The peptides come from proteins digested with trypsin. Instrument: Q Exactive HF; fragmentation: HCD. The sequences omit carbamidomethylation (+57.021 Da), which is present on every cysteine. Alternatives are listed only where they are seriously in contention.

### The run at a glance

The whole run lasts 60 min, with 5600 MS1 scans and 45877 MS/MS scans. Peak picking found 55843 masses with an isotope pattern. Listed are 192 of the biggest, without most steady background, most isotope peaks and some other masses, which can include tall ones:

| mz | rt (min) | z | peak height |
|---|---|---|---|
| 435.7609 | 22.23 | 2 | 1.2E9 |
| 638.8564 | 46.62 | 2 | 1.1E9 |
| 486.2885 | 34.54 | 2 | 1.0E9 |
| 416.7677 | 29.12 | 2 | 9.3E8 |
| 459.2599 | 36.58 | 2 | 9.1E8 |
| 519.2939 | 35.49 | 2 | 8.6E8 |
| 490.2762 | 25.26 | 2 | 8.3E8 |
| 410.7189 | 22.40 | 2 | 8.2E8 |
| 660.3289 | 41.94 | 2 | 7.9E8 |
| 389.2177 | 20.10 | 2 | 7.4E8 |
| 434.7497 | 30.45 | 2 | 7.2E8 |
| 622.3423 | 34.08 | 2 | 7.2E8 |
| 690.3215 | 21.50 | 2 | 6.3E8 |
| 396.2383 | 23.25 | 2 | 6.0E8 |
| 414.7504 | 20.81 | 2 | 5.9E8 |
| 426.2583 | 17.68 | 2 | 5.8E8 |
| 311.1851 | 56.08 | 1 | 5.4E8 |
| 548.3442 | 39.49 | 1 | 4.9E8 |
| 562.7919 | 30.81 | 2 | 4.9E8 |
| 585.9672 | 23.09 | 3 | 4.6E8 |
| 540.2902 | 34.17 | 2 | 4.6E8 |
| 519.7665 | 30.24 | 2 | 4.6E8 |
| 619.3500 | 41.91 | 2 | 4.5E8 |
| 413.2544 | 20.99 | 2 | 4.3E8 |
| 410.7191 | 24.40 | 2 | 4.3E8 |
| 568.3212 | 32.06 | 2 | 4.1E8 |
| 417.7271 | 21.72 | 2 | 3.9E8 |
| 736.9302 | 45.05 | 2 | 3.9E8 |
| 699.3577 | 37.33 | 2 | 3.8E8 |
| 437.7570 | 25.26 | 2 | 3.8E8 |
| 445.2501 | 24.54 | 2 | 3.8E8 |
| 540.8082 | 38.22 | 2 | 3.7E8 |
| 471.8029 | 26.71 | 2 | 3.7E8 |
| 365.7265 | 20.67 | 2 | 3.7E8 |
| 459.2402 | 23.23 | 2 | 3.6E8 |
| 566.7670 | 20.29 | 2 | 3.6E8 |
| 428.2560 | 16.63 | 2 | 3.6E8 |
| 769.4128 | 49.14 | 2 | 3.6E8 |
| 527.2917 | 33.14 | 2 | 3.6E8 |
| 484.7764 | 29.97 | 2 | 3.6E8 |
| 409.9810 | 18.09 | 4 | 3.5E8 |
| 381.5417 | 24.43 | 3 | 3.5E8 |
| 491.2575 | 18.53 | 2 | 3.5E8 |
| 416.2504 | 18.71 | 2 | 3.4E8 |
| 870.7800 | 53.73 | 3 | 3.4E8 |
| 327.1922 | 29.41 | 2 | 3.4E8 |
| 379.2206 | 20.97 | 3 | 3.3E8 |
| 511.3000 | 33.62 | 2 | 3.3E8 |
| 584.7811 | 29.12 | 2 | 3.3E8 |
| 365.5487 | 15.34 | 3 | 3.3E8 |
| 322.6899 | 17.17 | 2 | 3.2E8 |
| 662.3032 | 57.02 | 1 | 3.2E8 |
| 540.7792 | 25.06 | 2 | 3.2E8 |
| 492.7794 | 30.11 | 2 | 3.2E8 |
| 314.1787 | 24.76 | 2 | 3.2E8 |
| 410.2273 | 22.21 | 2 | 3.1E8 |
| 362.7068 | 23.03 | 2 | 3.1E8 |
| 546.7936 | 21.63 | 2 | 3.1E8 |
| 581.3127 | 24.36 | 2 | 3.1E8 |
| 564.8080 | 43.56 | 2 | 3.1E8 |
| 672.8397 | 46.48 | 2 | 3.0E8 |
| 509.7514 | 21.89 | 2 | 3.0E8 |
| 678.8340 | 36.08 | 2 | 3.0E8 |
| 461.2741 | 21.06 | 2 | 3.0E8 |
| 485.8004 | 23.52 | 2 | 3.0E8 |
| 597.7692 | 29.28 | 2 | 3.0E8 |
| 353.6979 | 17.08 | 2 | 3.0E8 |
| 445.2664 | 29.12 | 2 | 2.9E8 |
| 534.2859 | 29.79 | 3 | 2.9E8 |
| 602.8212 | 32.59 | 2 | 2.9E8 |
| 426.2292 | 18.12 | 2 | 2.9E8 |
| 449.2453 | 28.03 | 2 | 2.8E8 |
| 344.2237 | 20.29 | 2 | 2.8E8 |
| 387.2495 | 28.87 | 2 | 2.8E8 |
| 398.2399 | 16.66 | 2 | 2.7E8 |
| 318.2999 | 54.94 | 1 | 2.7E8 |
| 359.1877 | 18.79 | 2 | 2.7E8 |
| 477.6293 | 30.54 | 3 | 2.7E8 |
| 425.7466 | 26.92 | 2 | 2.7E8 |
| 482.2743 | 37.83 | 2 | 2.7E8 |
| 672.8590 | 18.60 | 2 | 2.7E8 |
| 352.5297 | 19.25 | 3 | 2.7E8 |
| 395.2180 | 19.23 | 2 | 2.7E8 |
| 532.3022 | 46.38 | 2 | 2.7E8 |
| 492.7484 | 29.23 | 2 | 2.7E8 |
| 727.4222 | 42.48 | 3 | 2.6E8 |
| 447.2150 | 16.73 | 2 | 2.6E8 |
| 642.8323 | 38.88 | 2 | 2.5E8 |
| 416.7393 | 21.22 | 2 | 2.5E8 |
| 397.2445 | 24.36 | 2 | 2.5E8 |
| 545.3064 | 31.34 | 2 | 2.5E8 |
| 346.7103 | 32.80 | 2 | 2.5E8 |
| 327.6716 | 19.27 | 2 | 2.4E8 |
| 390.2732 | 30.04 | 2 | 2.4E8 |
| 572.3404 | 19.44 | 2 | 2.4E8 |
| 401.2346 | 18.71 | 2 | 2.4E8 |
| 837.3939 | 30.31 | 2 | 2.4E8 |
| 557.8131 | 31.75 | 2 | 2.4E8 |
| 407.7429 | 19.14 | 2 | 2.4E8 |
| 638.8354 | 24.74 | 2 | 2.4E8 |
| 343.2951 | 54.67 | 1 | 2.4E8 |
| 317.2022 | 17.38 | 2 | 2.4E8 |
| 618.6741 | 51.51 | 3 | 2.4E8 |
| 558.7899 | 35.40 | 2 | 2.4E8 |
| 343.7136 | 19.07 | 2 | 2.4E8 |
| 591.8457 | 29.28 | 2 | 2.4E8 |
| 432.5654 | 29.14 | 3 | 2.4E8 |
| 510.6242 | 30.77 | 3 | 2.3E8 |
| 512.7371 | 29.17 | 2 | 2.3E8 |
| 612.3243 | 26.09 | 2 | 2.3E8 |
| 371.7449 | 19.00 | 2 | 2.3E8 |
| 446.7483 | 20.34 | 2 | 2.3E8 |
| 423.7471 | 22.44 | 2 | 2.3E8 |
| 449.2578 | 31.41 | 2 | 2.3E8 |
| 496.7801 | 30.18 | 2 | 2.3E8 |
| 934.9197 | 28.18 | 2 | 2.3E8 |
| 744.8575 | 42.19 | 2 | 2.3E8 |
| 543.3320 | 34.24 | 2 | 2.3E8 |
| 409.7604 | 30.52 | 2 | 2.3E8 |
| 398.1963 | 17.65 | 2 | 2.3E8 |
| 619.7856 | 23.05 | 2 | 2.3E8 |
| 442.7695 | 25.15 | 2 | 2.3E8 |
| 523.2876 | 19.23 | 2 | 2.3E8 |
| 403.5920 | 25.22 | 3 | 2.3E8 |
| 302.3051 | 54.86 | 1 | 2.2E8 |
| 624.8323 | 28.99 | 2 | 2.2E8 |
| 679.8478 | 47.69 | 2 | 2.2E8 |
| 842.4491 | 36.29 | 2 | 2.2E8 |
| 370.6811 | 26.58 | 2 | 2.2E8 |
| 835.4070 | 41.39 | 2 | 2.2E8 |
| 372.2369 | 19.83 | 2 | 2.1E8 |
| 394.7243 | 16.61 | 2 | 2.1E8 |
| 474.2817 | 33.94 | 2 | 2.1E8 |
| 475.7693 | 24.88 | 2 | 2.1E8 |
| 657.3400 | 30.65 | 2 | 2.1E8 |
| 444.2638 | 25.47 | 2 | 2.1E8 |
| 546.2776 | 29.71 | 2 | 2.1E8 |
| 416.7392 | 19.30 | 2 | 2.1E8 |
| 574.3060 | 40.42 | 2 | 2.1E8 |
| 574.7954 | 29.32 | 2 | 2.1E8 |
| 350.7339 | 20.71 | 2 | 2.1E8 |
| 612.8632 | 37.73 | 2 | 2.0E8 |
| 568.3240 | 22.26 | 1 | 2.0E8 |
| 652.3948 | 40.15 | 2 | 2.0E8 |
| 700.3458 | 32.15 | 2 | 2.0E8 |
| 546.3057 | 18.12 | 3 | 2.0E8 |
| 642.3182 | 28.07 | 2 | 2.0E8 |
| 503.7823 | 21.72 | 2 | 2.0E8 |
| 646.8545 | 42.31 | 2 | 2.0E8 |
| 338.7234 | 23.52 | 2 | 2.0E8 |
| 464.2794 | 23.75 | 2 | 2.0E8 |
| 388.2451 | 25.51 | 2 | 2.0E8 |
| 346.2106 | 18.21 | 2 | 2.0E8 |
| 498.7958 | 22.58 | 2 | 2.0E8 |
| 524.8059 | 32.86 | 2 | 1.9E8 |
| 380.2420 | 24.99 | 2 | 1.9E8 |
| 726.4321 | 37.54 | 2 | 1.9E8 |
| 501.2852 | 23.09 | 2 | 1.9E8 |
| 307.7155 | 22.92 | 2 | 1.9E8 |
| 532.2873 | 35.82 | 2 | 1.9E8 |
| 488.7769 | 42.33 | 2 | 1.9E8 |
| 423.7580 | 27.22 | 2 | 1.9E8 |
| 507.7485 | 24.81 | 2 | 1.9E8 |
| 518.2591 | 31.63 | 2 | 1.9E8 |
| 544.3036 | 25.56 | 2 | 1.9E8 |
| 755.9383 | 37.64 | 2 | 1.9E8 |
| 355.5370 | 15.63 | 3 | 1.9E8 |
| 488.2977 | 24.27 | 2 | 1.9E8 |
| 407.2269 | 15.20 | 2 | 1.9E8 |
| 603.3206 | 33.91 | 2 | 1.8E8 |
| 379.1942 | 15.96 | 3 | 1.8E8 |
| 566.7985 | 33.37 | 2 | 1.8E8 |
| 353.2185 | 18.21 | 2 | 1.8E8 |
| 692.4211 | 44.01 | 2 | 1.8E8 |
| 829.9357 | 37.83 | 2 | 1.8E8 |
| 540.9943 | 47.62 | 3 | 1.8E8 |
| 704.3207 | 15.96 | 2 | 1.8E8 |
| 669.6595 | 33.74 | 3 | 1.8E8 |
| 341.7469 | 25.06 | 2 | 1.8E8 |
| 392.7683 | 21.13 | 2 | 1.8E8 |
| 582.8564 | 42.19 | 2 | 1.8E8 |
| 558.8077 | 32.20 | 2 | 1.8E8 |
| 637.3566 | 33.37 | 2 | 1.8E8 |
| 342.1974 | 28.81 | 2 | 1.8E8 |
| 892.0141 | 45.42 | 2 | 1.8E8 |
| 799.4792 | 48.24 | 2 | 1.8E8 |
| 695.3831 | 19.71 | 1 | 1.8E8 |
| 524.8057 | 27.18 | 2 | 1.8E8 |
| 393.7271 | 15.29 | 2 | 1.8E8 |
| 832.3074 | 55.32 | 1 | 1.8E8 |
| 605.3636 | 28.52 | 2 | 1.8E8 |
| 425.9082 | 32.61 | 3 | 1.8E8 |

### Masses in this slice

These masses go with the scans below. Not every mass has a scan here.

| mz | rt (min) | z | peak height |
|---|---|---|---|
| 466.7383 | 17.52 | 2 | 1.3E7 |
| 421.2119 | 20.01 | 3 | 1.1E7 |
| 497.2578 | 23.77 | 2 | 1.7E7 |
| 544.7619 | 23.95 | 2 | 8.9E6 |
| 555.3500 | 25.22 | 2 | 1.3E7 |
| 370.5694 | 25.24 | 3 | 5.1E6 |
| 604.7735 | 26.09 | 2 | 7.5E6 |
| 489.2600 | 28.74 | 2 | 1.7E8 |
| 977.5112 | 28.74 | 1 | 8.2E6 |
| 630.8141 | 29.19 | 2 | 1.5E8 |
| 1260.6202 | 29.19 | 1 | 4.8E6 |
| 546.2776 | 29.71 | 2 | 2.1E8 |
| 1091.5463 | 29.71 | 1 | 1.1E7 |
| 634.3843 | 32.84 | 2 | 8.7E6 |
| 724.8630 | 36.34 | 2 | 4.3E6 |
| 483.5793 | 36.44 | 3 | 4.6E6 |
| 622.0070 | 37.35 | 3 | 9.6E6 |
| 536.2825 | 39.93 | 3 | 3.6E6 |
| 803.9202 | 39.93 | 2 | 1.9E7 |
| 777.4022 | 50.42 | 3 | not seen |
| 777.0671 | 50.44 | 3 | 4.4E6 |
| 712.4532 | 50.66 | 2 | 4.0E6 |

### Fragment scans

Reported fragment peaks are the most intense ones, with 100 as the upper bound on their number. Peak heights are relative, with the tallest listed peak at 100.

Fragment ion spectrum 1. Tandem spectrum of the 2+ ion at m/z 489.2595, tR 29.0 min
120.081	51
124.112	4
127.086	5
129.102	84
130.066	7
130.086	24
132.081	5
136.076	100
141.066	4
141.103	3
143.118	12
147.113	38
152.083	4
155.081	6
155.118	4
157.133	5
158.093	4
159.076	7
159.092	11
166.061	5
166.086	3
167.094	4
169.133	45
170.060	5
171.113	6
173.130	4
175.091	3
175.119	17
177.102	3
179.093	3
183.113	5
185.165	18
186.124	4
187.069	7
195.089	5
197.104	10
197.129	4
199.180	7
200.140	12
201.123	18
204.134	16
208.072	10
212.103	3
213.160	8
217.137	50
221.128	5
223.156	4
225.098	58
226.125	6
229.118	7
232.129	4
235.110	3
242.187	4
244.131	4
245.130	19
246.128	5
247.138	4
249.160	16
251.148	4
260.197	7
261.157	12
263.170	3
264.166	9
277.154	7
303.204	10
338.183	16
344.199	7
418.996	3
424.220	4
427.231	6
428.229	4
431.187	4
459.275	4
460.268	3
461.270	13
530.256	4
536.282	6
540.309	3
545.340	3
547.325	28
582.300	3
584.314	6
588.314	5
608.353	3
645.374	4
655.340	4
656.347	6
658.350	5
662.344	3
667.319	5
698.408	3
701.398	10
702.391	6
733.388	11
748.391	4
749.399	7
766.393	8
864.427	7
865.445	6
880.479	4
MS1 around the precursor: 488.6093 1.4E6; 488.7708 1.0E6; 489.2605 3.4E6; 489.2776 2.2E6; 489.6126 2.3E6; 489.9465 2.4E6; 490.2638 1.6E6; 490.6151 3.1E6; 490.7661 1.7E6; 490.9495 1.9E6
Shortlist:
#1 IMADPFVGK (confidence 99%)
Fragment matches:
mz,ion
120.08,Imm-F
129.10,y1-H2O
130.09,y1-NH3
147.11,y1
186.12,y2-H2O
204.13,y2
217.14,a2
245.13,b2
303.20,y3
344.20,internal PFV
547.33,y5
662.34,y6
733.39,y7
864.43,y8

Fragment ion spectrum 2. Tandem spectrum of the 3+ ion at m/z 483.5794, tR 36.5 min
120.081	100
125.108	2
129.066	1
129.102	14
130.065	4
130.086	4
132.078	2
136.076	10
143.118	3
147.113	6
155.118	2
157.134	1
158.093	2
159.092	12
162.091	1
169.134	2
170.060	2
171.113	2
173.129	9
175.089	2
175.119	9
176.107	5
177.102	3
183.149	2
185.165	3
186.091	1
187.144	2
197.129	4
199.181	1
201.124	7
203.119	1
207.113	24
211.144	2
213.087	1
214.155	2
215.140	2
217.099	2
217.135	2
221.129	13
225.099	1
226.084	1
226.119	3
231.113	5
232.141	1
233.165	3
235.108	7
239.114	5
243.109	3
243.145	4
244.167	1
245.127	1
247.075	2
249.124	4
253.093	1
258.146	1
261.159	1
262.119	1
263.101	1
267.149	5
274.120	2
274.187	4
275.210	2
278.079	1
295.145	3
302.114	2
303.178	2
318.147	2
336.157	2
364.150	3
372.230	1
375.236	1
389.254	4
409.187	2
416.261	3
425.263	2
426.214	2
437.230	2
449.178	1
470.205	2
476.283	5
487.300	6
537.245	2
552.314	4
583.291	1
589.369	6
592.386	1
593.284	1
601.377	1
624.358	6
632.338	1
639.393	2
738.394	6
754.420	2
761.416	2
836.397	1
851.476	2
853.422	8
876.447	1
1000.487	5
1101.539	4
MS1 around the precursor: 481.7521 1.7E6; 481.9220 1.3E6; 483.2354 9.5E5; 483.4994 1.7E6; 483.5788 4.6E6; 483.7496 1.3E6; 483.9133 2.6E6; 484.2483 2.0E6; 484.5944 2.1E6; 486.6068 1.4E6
Shortlist:
#1 LSFTFDWYNKK (confidence 99%)
Fragment matches:
mz,ion
120.08,Imm-F
129.10,y1-H2O
130.09,y1-NH3
136.08,Imm-Y
147.11,y1
159.09,Imm-W
173.13,a2
201.12,b2
207.11,internal SF-CO
217.10,internal SF-H2O
221.13,internal FT-CO
231.11,internal FT-H2O
235.11,internal SF
243.15,internal NK
249.12,internal FT
263.10,internal FD
274.12,internal DW-CO
275.21,y2
302.11,internal DW
318.15,internal SFT-H2O
336.16,internal SFT
364.15,internal TFD
389.25,y3
552.31,y4
738.39,y5
836.40,y6-NH3
853.42,y6
1000.49,y7
1101.54,y8

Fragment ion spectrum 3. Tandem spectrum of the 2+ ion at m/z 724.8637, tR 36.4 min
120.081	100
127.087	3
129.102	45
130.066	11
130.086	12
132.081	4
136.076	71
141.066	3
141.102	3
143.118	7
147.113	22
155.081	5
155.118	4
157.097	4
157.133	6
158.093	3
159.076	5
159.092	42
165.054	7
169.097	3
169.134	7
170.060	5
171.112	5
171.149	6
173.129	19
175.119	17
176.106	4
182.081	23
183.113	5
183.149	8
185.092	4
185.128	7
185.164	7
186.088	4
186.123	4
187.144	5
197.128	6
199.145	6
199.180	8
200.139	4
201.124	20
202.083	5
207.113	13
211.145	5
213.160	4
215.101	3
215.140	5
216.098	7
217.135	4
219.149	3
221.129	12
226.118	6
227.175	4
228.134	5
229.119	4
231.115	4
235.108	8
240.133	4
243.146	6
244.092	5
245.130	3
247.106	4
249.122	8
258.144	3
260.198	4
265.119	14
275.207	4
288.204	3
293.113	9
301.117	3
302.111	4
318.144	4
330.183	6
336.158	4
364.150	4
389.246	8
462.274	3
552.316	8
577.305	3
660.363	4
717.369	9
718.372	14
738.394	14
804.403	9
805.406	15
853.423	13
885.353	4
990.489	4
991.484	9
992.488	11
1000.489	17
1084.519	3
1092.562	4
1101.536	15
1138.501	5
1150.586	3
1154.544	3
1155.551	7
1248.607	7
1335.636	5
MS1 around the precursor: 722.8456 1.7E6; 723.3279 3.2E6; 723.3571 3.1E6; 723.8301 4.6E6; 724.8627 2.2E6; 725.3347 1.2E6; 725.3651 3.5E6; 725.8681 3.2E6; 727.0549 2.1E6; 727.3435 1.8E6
Same neutral mass as scan 2, in a different charge state and at about the same time. The peaks in common include that scan's b2, y1, y2, y4, y5, y6, y7 and y8.
Shortlist:
#1 LSFTFDWYNKK (confidence 99%)
Fragment matches:
mz,ion
120.08,Imm-F
129.10,y1-H2O
130.09,y1-NH3
136.08,Imm-Y
147.11,y1
159.09,Imm-W
173.13,a2
183.11,b2-H2O
201.12,b2
207.11,internal SF-CO
221.13,internal FT-CO
231.12,internal FT-H2O
235.11,internal SF
243.15,internal NK
249.12,internal FT
275.21,y2
302.11,internal DW
318.14,internal SFT-H2O
330.18,b3-H2O
336.16,internal SFT
364.15,internal TFD
552.32,y4
738.39,y5
853.42,y6
1000.49,y7
1084.52,y8-NH3
1101.54,y8
1248.61,y9
1335.64,y10

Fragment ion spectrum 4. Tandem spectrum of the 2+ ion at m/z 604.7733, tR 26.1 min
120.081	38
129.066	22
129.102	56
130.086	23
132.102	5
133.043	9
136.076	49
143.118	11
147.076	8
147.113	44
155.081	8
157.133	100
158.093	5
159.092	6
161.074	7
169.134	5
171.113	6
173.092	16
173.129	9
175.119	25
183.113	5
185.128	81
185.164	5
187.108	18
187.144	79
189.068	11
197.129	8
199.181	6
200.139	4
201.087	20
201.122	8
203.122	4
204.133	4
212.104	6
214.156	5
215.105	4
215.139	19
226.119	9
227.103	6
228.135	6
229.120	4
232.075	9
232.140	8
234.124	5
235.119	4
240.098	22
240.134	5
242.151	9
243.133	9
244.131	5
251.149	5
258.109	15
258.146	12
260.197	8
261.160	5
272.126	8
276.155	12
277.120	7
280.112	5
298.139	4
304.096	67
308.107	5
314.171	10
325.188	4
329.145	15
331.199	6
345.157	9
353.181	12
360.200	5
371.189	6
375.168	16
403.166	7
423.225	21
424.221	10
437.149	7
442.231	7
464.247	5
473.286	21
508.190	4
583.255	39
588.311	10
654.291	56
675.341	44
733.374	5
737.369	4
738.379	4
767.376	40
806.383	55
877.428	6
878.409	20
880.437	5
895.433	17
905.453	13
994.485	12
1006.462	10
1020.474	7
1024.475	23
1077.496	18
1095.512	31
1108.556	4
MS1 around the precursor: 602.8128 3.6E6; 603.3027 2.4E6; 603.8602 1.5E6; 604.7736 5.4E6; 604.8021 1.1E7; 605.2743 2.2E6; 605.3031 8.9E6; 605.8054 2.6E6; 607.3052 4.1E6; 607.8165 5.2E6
Shortlist:
#1 MGDVMSDLQGR (confidence 99%)
Fragment matches:
mz,ion
158.09,y1-NH3
161.07,a2
175.12,y1
189.07,b2
232.14,y2
304.10,b3
360.20,y3
375.17,a4
403.17,b4
473.29,y4
588.31,y5
675.34,y6
806.38,y7
905.45,y8
1020.47,y9
1077.50,y10
Probably mixed in: IAEQLACFEK (2+), giving y1 147.11, b2 185.13, y2 276.16, b3 314.17, y3 423.23, b4 442.23, y4 583.26, y5 654.29, y6 767.38, y7 895.43, y8 1024.48, y9 1095.51

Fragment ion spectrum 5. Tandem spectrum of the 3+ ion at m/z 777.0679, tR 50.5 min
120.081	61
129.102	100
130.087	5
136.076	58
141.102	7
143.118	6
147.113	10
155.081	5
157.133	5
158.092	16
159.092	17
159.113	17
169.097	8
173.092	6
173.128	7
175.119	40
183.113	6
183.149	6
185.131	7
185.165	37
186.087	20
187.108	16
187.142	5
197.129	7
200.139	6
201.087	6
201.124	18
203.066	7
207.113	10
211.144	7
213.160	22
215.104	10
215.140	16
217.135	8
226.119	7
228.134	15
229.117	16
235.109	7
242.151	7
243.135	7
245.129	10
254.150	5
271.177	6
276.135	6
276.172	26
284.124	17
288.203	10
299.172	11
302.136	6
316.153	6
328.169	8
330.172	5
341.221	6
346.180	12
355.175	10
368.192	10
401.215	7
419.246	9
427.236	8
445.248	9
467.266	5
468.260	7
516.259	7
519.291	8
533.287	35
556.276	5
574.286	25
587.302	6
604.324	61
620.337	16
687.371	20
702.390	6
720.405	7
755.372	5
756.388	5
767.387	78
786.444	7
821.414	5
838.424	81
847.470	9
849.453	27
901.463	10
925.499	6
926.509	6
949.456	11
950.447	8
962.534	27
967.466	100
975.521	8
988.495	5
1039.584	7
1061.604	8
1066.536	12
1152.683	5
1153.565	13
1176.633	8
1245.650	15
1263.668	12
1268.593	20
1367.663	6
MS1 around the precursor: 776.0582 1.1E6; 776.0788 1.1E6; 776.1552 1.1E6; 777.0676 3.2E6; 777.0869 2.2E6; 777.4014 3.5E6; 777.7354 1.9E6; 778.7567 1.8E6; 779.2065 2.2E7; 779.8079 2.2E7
Shortlist:
#1 FKPFTVEIVDSVEAYANMLR (confidence 98%)
Fragment matches:
mz,ion
120.08,Imm-F
136.08,Imm-Y
158.09,y1-NH3
159.11,internal SV-CO
169.10,internal SV-H2O
173.09,internal EA-CO
173.13,internal TV-CO
175.12,y1
183.11,internal TV-H2O
185.17,internal IV-CO
187.11,internal SV
201.09,internal EA
201.12,internal TV
203.07,internal DS
207.11,internal AY-CO
213.16,internal IV
215.10,internal VD
215.14,internal EI-CO
217.14,internal PF-CO
229.12,internal VE
235.11,internal AY
243.14,internal EI
245.13,internal PF
271.18,y2-NH3
276.17,b2
284.12,internal VDS-H2O
288.20,y2
302.14,internal VDS
316.15,internal SVE
419.25,y3
445.25,internal PFTV
516.26,y4-NH3
533.29,y4
574.29,internal PFTVE
587.30,y5-NH3
604.32,y5
687.37,internal PFTVEI
720.41,b6
767.39,y6
838.42,y7
849.45,b7
949.46,y8-H2O
950.45,y8-NH3
962.53,b8
967.47,y8
1061.60,b9
1066.54,y9
1153.57,y10
1176.63,b10
1245.65,b11-H2O
1263.67,b11
1268.59,y11
1367.66,y12
Probably mixed in: NALSVPAWLTADIQNLTGSVTR (3+), giving b2 186.09, b3 299.17, y5 519.29, y6 620.34, y8 847.47, y9 975.52

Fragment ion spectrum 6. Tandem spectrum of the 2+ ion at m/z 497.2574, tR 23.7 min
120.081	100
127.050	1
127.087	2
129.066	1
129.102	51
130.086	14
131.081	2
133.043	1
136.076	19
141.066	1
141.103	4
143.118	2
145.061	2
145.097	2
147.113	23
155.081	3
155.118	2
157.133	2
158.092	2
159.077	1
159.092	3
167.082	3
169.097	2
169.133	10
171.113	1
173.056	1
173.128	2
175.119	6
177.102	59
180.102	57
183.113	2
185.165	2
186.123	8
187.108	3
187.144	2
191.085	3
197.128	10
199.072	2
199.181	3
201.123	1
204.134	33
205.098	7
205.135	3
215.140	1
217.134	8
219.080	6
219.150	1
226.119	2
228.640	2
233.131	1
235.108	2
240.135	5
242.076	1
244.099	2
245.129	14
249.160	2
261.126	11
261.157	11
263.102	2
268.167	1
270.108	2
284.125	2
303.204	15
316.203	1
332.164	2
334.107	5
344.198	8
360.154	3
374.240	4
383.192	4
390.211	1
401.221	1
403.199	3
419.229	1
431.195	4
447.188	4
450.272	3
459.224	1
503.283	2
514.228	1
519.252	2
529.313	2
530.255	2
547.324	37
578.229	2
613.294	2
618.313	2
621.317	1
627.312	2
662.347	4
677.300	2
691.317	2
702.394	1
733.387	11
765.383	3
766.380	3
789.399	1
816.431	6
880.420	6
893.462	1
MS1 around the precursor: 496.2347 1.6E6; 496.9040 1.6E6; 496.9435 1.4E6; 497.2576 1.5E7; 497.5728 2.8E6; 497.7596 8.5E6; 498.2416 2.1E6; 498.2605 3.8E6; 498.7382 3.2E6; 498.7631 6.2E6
Relative to scan 1, this peptide measures about 16.00 Da heavier. Recurring here: scan 1's y1, y2, y3, y5, y6 and y7. Moved by the same mass: scan 1's b2 to 261.13, y8 to 880.42.
Shortlist:
#1 IM[Oxidation]ADPFVGK (confidence 99%)
Fragment matches:
mz,ion
120.08,Imm-F
129.10,y1-H2O
130.09,y1-NH3
147.11,y1
186.12,y2-H2O
187.11,y2-NH3
197.13,b2-CH4SO
204.13,y2
205.14,y2 13C
233.13,a2
261.13,b2
268.17,b3-CH4SO
284.13,internal ADP
303.20,y3
332.16,b3
334.11,internal M[Oxidation]AD
344.20,internal PFV
360.15,internal DPF
383.19,b4-CH4SO
401.22,internal PFVG
431.20,internal ADPF
447.19,b4
450.27,y4
459.22,internal DPFV
547.32,y5
627.31,b6-CH4SO
662.35,y6
691.32,b6
733.39,y7
880.42,y8
Probably mixed in: GFDGSEKFDELGGK (3+), giving b2 205.10, y3 261.16, y4 374.24, y5 503.28, y6 618.31

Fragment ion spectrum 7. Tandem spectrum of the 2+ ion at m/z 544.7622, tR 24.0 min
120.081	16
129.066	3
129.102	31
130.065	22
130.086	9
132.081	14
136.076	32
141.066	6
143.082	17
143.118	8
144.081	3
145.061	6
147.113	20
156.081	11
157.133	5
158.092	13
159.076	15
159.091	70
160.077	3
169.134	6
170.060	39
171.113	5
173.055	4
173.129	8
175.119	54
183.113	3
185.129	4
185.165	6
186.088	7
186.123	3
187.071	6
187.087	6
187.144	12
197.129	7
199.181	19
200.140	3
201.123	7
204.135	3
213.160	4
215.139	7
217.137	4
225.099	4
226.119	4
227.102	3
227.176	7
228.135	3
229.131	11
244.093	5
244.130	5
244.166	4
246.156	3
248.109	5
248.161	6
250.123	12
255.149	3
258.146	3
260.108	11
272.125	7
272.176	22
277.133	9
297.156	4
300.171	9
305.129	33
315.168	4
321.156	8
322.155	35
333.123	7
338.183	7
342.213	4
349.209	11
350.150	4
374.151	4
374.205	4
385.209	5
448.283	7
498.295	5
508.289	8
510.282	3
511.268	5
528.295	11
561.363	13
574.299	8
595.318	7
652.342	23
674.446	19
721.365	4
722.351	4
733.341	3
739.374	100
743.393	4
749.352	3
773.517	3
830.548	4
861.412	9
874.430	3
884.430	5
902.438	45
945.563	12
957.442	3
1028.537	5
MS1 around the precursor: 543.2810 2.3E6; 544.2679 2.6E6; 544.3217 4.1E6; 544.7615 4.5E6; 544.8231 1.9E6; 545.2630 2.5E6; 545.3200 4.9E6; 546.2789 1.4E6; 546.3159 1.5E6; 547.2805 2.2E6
Shortlist:
#1 WYSGSGIYR (confidence 99%)
Fragment matches:
mz,ion
136.08,Imm-Y
158.09,y1-NH3
159.09,Imm-W
175.12,y1
258.15,internal SGI
315.17,internal GSGI
321.16,y2-NH3
322.16,a2
338.18,y2
350.15,b2
508.29,y4
595.32,y5
652.34,y6
721.37,y7-H2O
722.35,y7-NH3
739.37,y7
884.43,y8-H2O
902.44,y8

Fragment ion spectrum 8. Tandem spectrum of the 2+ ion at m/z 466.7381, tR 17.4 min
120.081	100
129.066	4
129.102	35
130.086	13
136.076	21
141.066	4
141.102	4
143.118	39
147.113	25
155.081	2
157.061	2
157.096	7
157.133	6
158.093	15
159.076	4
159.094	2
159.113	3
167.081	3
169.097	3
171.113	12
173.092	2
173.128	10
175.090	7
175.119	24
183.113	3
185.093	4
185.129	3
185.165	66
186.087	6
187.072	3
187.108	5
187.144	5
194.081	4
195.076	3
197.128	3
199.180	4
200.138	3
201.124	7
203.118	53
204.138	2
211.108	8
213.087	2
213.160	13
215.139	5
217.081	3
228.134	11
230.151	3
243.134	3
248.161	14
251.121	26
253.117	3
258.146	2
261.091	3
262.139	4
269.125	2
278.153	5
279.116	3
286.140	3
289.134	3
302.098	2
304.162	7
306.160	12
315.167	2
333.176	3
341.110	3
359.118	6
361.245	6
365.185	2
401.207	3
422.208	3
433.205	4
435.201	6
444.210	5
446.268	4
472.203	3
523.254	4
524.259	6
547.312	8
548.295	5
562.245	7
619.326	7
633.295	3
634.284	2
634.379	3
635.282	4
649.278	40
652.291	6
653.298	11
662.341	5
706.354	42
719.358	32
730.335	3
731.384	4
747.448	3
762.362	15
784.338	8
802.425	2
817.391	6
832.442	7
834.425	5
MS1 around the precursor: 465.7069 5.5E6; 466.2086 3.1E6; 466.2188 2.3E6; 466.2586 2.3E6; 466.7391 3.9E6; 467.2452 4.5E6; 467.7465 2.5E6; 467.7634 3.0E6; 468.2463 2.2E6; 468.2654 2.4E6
Shortlist: unknown

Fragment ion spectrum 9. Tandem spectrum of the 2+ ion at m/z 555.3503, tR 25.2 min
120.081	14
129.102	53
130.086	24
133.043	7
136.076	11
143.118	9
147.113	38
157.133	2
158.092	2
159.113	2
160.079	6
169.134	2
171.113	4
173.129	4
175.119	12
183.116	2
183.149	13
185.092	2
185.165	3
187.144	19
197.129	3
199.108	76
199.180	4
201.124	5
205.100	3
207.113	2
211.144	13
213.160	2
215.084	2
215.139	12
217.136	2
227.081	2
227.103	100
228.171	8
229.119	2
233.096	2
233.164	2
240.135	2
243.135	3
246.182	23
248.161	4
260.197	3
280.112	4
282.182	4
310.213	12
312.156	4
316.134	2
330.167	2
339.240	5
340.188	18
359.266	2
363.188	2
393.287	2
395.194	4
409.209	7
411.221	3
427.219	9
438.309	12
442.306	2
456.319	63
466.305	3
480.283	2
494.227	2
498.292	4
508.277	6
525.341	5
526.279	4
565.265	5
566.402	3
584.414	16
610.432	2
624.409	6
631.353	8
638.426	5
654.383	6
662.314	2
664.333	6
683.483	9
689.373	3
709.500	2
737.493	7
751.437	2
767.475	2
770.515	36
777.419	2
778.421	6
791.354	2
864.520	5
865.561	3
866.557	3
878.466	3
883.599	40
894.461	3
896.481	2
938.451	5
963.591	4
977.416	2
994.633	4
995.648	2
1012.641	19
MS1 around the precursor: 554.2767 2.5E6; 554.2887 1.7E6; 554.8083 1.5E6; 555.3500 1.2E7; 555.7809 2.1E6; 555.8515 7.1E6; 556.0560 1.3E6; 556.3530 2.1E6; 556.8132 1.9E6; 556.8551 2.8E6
Shortlist:
#1 PELSVKPIVK (confidence 99%)
Fragment matches:
mz,ion
129.10,y1-H2O
130.09,y1-NH3
147.11,y1
173.13,internal LS-CO
183.15,internal PI-CO
185.17,internal IV-CO
199.11,a2
201.12,internal LS
211.14,internal PI
213.16,internal IV
215.14,internal EL-CO
227.10,b2
228.17,y2-H2O
243.14,internal EL
246.18,y2
310.21,internal PIV
312.16,internal ELS-H2O
330.17,internal ELS
339.24,internal KPI
340.19,b3
359.27,y3
409.21,b4-H2O
427.22,b4
438.31,y4-H2O
442.31,y8++
456.32,y4
508.28,b5-H2O
584.41,y5
654.38,b6
683.48,y6
751.44,b7
770.52,y7
864.52,b8
883.60,y8
963.59,b9
994.63,y9-H2O
1012.64,y9

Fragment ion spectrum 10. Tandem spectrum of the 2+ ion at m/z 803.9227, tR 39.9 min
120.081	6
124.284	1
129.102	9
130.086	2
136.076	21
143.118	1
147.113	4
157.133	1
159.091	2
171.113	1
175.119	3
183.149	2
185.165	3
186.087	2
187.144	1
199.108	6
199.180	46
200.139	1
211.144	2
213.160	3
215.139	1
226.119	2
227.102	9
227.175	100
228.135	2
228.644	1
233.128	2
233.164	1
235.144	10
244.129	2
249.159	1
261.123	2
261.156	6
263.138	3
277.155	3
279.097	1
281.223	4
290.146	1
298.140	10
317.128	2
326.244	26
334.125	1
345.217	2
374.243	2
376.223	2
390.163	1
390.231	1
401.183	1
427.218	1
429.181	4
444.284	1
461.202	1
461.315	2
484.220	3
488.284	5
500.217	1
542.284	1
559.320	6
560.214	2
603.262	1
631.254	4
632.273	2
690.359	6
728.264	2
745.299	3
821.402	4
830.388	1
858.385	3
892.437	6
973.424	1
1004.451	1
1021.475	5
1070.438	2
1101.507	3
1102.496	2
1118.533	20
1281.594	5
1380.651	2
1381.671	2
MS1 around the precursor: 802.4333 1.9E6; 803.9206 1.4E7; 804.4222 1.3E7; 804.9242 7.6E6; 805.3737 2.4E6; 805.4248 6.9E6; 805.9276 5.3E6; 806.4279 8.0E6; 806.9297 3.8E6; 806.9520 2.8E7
Shortlist:
#1 LLVYPEAMMANLNK (confidence 99%)
Fragment matches:
mz,ion
129.10,y1-H2O
130.09,y1-NH3
136.08,Imm-Y
147.11,y1
185.17,internal LV-CO
186.09,internal AN
199.11,internal PE-CO
199.18,a2
200.14,internal NL-CO
213.16,internal LV
227.10,internal PE
227.18,b2
228.14,internal NL
233.13,internal YP-CO
235.14,internal VY-CO
244.13,y2-NH3
261.12,internal YP
261.16,y2
263.14,internal VY
298.14,internal PEA
317.13,internal MAN
326.24,b3
334.13,internal AMM
374.24,y3
376.22,internal LVY
390.16,internal YPE
429.18,internal PEAM
461.20,internal YPEA
488.28,y4
559.32,y5
631.25,internal PEAMMA
690.36,y6
821.40,y7
892.44,y8
1004.45,y9-NH3
1021.48,y9
1101.51,y10-NH3
1118.53,y10
1281.59,y11

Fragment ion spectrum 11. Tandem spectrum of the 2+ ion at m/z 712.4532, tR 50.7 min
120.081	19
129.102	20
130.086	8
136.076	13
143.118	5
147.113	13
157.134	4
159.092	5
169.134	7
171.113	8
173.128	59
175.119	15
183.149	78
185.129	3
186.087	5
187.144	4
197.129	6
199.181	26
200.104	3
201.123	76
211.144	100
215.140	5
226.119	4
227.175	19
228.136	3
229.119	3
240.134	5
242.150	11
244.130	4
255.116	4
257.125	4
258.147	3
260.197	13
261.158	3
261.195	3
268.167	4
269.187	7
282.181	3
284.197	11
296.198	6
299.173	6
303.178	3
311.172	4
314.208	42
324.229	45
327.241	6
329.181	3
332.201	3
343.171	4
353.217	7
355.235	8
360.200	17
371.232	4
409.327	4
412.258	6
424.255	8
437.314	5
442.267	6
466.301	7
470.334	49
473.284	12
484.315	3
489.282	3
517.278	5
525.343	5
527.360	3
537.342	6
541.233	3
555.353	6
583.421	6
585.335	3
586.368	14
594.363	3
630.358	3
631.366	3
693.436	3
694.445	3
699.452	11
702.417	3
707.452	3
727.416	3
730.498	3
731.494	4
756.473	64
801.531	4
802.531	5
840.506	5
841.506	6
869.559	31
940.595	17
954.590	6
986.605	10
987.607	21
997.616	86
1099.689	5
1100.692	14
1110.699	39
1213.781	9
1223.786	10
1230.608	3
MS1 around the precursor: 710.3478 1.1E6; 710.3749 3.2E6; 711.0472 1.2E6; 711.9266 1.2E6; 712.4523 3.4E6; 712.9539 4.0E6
Shortlist:
#1 SIILGAIGLLLGQR (confidence 99%)
Fragment matches:
mz,ion
143.12,internal LG-CO
157.13,internal AI-CO
171.11,internal LG
173.13,a2
175.12,y1
185.13,internal AI
186.09,internal GQ
199.18,internal II-CO
201.12,b2
227.18,internal II
242.15,internal LGA
284.20,internal ILG
296.20,b3-H2O
299.17,internal LGQ
303.18,y2
314.21,b3
343.17,y3-NH3
355.24,internal ILGA
360.20,y3
412.26,internal LLGQ
466.30,b5-H2O
473.28,y4
484.32,b5
527.36,a6
537.34,b6-H2O
555.35,b6
586.37,y5
699.45,y6
707.45,b8-H2O
756.47,y7
869.56,y8
940.60,y9
997.62,y10
1110.70,y11
1223.79,y12

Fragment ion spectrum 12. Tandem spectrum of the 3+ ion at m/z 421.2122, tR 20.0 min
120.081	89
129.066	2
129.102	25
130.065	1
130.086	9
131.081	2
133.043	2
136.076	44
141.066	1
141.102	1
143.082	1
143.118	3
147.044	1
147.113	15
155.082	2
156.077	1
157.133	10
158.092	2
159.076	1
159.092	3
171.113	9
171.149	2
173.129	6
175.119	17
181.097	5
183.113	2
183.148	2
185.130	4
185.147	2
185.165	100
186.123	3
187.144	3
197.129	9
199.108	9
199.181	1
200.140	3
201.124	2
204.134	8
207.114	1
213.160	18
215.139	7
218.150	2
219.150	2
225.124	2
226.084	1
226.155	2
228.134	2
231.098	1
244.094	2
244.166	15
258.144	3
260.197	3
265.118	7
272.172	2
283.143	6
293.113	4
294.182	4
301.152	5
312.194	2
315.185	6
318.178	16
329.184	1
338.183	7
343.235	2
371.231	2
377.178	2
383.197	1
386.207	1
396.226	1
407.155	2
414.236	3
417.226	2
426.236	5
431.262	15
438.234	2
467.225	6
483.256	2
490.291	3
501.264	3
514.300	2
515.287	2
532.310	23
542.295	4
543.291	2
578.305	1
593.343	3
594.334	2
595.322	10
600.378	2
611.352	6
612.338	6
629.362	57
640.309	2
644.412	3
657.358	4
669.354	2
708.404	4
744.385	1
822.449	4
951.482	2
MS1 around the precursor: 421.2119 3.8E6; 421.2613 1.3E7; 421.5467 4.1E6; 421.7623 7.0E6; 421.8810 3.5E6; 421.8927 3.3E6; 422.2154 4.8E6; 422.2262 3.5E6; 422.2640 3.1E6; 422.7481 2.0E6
Shortlist:
#1 FYENIKEYR (confidence 95%)
Fragment matches:
mz,ion
120.08,Imm-F
136.08,Imm-Y
158.09,y1-NH3
175.12,y1
283.14,a2
338.18,y2
371.23,internal IKE
407.16,internal YEN
467.23,y3
595.32,y4
708.40,y5
822.45,y6
951.48,y7

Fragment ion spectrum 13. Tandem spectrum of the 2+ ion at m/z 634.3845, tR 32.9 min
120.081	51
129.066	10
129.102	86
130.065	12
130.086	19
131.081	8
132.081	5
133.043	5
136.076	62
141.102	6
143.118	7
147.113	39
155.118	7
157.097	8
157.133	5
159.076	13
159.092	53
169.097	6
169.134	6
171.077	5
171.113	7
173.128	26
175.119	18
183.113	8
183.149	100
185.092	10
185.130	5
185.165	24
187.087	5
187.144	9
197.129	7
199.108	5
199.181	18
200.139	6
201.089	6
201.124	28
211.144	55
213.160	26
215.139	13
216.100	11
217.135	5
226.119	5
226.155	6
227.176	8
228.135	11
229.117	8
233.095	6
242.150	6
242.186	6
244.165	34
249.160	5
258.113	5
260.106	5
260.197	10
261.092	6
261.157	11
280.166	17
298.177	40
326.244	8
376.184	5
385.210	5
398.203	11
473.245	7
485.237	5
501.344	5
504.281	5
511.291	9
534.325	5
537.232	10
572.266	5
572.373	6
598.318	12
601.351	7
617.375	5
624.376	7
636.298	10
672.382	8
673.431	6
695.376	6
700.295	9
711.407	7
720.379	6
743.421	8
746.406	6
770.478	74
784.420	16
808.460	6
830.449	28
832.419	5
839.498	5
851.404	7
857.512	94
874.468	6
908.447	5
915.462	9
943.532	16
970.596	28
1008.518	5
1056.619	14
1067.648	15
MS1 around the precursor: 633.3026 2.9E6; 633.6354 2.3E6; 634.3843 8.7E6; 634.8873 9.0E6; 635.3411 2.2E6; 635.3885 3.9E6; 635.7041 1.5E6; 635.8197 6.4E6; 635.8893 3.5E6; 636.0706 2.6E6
Shortlist:
#1 LSPLSPTAQLLK (confidence 99%)
Fragment matches:
mz,ion
129.10,y1-H2O
130.09,y1-NH3
147.11,y1
173.13,a2
183.11,b2-H2O
201.12,b2
242.19,y2-H2O
260.20,y2
280.17,b3-H2O
298.18,b3
385.21,internal SPLS
398.20,internal PTAQ
501.34,y4
511.29,internal PTAQL
534.33,y10++
572.37,y5
624.38,internal PTAQLL
673.43,y6
770.48,y7
839.50,y8-H2O
857.51,y8
970.60,y9
1067.65,y10

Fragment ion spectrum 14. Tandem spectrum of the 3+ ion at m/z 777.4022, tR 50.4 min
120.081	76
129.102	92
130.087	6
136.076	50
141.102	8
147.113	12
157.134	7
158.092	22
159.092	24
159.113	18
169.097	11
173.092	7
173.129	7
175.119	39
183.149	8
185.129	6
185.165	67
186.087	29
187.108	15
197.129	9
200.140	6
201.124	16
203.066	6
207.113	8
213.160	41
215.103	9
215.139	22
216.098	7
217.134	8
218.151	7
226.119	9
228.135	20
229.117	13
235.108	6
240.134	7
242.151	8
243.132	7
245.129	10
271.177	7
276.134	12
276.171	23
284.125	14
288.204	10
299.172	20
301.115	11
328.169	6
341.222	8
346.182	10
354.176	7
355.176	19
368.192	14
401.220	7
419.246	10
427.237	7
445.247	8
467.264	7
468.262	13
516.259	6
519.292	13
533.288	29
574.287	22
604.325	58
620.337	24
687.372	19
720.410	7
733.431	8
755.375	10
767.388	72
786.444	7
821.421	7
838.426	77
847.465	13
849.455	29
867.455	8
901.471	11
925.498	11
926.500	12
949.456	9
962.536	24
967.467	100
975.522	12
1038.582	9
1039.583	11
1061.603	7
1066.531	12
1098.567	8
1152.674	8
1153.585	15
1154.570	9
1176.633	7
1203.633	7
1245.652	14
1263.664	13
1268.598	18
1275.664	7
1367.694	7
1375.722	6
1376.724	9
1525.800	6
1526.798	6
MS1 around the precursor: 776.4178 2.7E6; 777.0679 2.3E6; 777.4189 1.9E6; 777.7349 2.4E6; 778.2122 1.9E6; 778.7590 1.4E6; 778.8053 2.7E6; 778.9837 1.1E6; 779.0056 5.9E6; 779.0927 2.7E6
Shortlist:
#1 FKPFTVEIVDSVEAYANMLR isolated at M+1 (confidence 98%)
Fragment matches:
mz,ion
120.08,Imm-F
136.08,Imm-Y
158.09,y1-NH3
159.11,internal SV-CO
169.10,internal SV-H2O
173.13,internal TV-CO
175.12,y1
185.17,internal IV-CO
186.09,internal AN
187.11,internal SV
201.12,internal TV
203.07,internal DS
207.11,internal AY-CO
213.16,internal IV
215.10,internal VD
215.14,internal EI-CO
217.13,internal PF-CO
229.12,internal VE
235.11,internal AY
243.13,internal EI
245.13,internal PF
271.18,y2-NH3
276.17,b2
288.20,y2
419.25,y3
445.25,internal PFTV
516.26,y4-NH3
533.29,y4
574.29,internal PFTVE
604.33,y5
687.37,internal PFTVEI
720.41,b6
767.39,y6
838.43,y7
849.46,b7
949.46,y8-H2O
962.54,b8
967.47,y8
1061.60,b9
1066.53,y9
1176.63,b10
1245.65,b11-H2O
1263.66,b11
1268.60,y11

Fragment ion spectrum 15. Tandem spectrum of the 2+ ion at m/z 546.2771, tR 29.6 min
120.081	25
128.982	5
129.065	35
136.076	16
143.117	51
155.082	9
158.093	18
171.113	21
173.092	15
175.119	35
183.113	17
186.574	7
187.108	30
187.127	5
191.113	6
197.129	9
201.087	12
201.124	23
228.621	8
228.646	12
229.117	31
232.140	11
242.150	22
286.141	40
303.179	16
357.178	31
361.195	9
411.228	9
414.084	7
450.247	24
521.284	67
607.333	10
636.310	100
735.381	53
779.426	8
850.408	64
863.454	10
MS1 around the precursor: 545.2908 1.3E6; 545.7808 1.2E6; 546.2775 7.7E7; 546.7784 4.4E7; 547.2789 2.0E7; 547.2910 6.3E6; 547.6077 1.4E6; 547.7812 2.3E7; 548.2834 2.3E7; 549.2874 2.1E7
Shortlist:
#1 AGLDVDAFAGR (confidence 99%)
Fragment matches:
mz,ion
120.08,Imm-F
129.07,b2
143.12,internal GL-CO
158.09,y1-NH3
171.11,internal GL
175.12,y1
201.12,internal LD-CO
229.12,internal LD
232.14,y2
242.15,b3
286.14,internal GLD
303.18,y3
357.18,b4
450.25,y4
521.28,y5
636.31,y6
735.38,y7
850.41,y8

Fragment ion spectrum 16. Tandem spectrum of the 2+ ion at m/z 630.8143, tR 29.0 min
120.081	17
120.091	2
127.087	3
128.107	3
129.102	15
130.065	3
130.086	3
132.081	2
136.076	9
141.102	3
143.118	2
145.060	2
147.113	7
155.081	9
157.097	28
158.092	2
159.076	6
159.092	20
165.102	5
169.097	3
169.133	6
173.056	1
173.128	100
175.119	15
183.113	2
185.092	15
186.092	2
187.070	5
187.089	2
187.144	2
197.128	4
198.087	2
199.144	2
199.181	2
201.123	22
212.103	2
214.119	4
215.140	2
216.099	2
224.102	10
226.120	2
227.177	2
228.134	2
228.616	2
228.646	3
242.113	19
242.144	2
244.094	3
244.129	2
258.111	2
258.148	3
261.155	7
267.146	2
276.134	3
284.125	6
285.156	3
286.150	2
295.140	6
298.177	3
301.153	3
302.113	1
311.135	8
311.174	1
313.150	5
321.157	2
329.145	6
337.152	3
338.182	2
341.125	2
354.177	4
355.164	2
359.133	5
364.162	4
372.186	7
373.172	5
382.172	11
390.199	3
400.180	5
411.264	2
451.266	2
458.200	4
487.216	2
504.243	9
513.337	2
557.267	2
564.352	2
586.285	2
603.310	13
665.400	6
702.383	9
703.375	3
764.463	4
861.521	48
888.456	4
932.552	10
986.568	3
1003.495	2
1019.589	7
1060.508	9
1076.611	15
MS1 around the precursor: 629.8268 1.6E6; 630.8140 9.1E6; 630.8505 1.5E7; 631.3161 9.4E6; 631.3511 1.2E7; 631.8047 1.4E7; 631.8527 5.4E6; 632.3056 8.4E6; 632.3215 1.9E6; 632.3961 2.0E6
Shortlist:
#1 SLGDWVVNENK (confidence 99%)
Fragment matches:
mz,ion
129.10,y1-H2O
130.09,y1-NH3
147.11,y1
159.09,Imm-W
173.13,a2
183.11,b2-H2O
201.12,b2
244.13,y2-NH3
258.15,b3
261.16,y2
355.16,b4-H2O
359.13,internal GDW
372.19,y3-H2O
373.17,b4
390.20,y3
487.22,y4-NH3
504.24,y4
586.29,y5-NH3
603.31,y5
702.38,y6
888.46,y7
1003.50,y8
1060.51,y9

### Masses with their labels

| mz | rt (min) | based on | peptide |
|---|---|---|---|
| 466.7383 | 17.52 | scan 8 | unassigned |
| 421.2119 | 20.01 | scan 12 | FYENIKEYR |
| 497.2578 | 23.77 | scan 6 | IM[Oxidation]ADPFVGK |
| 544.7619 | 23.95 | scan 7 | WYSGSGIYR |
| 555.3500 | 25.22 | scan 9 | PELSVKPIVK |
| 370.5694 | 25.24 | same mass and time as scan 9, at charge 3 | PELSVKPIVK |
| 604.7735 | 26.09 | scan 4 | MGDVMSDLQGR |
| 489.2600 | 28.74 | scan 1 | IMADPFVGK |
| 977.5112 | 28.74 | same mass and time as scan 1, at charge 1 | IMADPFVGK |
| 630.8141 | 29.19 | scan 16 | SLGDWVVNENK |
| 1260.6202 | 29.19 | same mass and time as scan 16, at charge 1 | SLGDWVVNENK |
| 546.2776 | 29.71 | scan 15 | AGLDVDAFAGR |
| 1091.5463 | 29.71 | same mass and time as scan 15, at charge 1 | AGLDVDAFAGR |
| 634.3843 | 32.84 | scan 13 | LSPLSPTAQLLK |
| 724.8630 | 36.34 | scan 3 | LSFTFDWYNKK |
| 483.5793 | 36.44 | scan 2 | LSFTFDWYNKK |
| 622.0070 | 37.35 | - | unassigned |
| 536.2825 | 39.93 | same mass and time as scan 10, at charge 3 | LLVYPEAMMANLNK |
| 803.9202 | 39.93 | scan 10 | LLVYPEAMMANLNK |
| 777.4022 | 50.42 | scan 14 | FKPFTVEIVDSVEAYANMLR isolated at M+1 |
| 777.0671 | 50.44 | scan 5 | FKPFTVEIVDSVEAYANMLR |
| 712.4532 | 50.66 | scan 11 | SIILGAIGLLLGQR |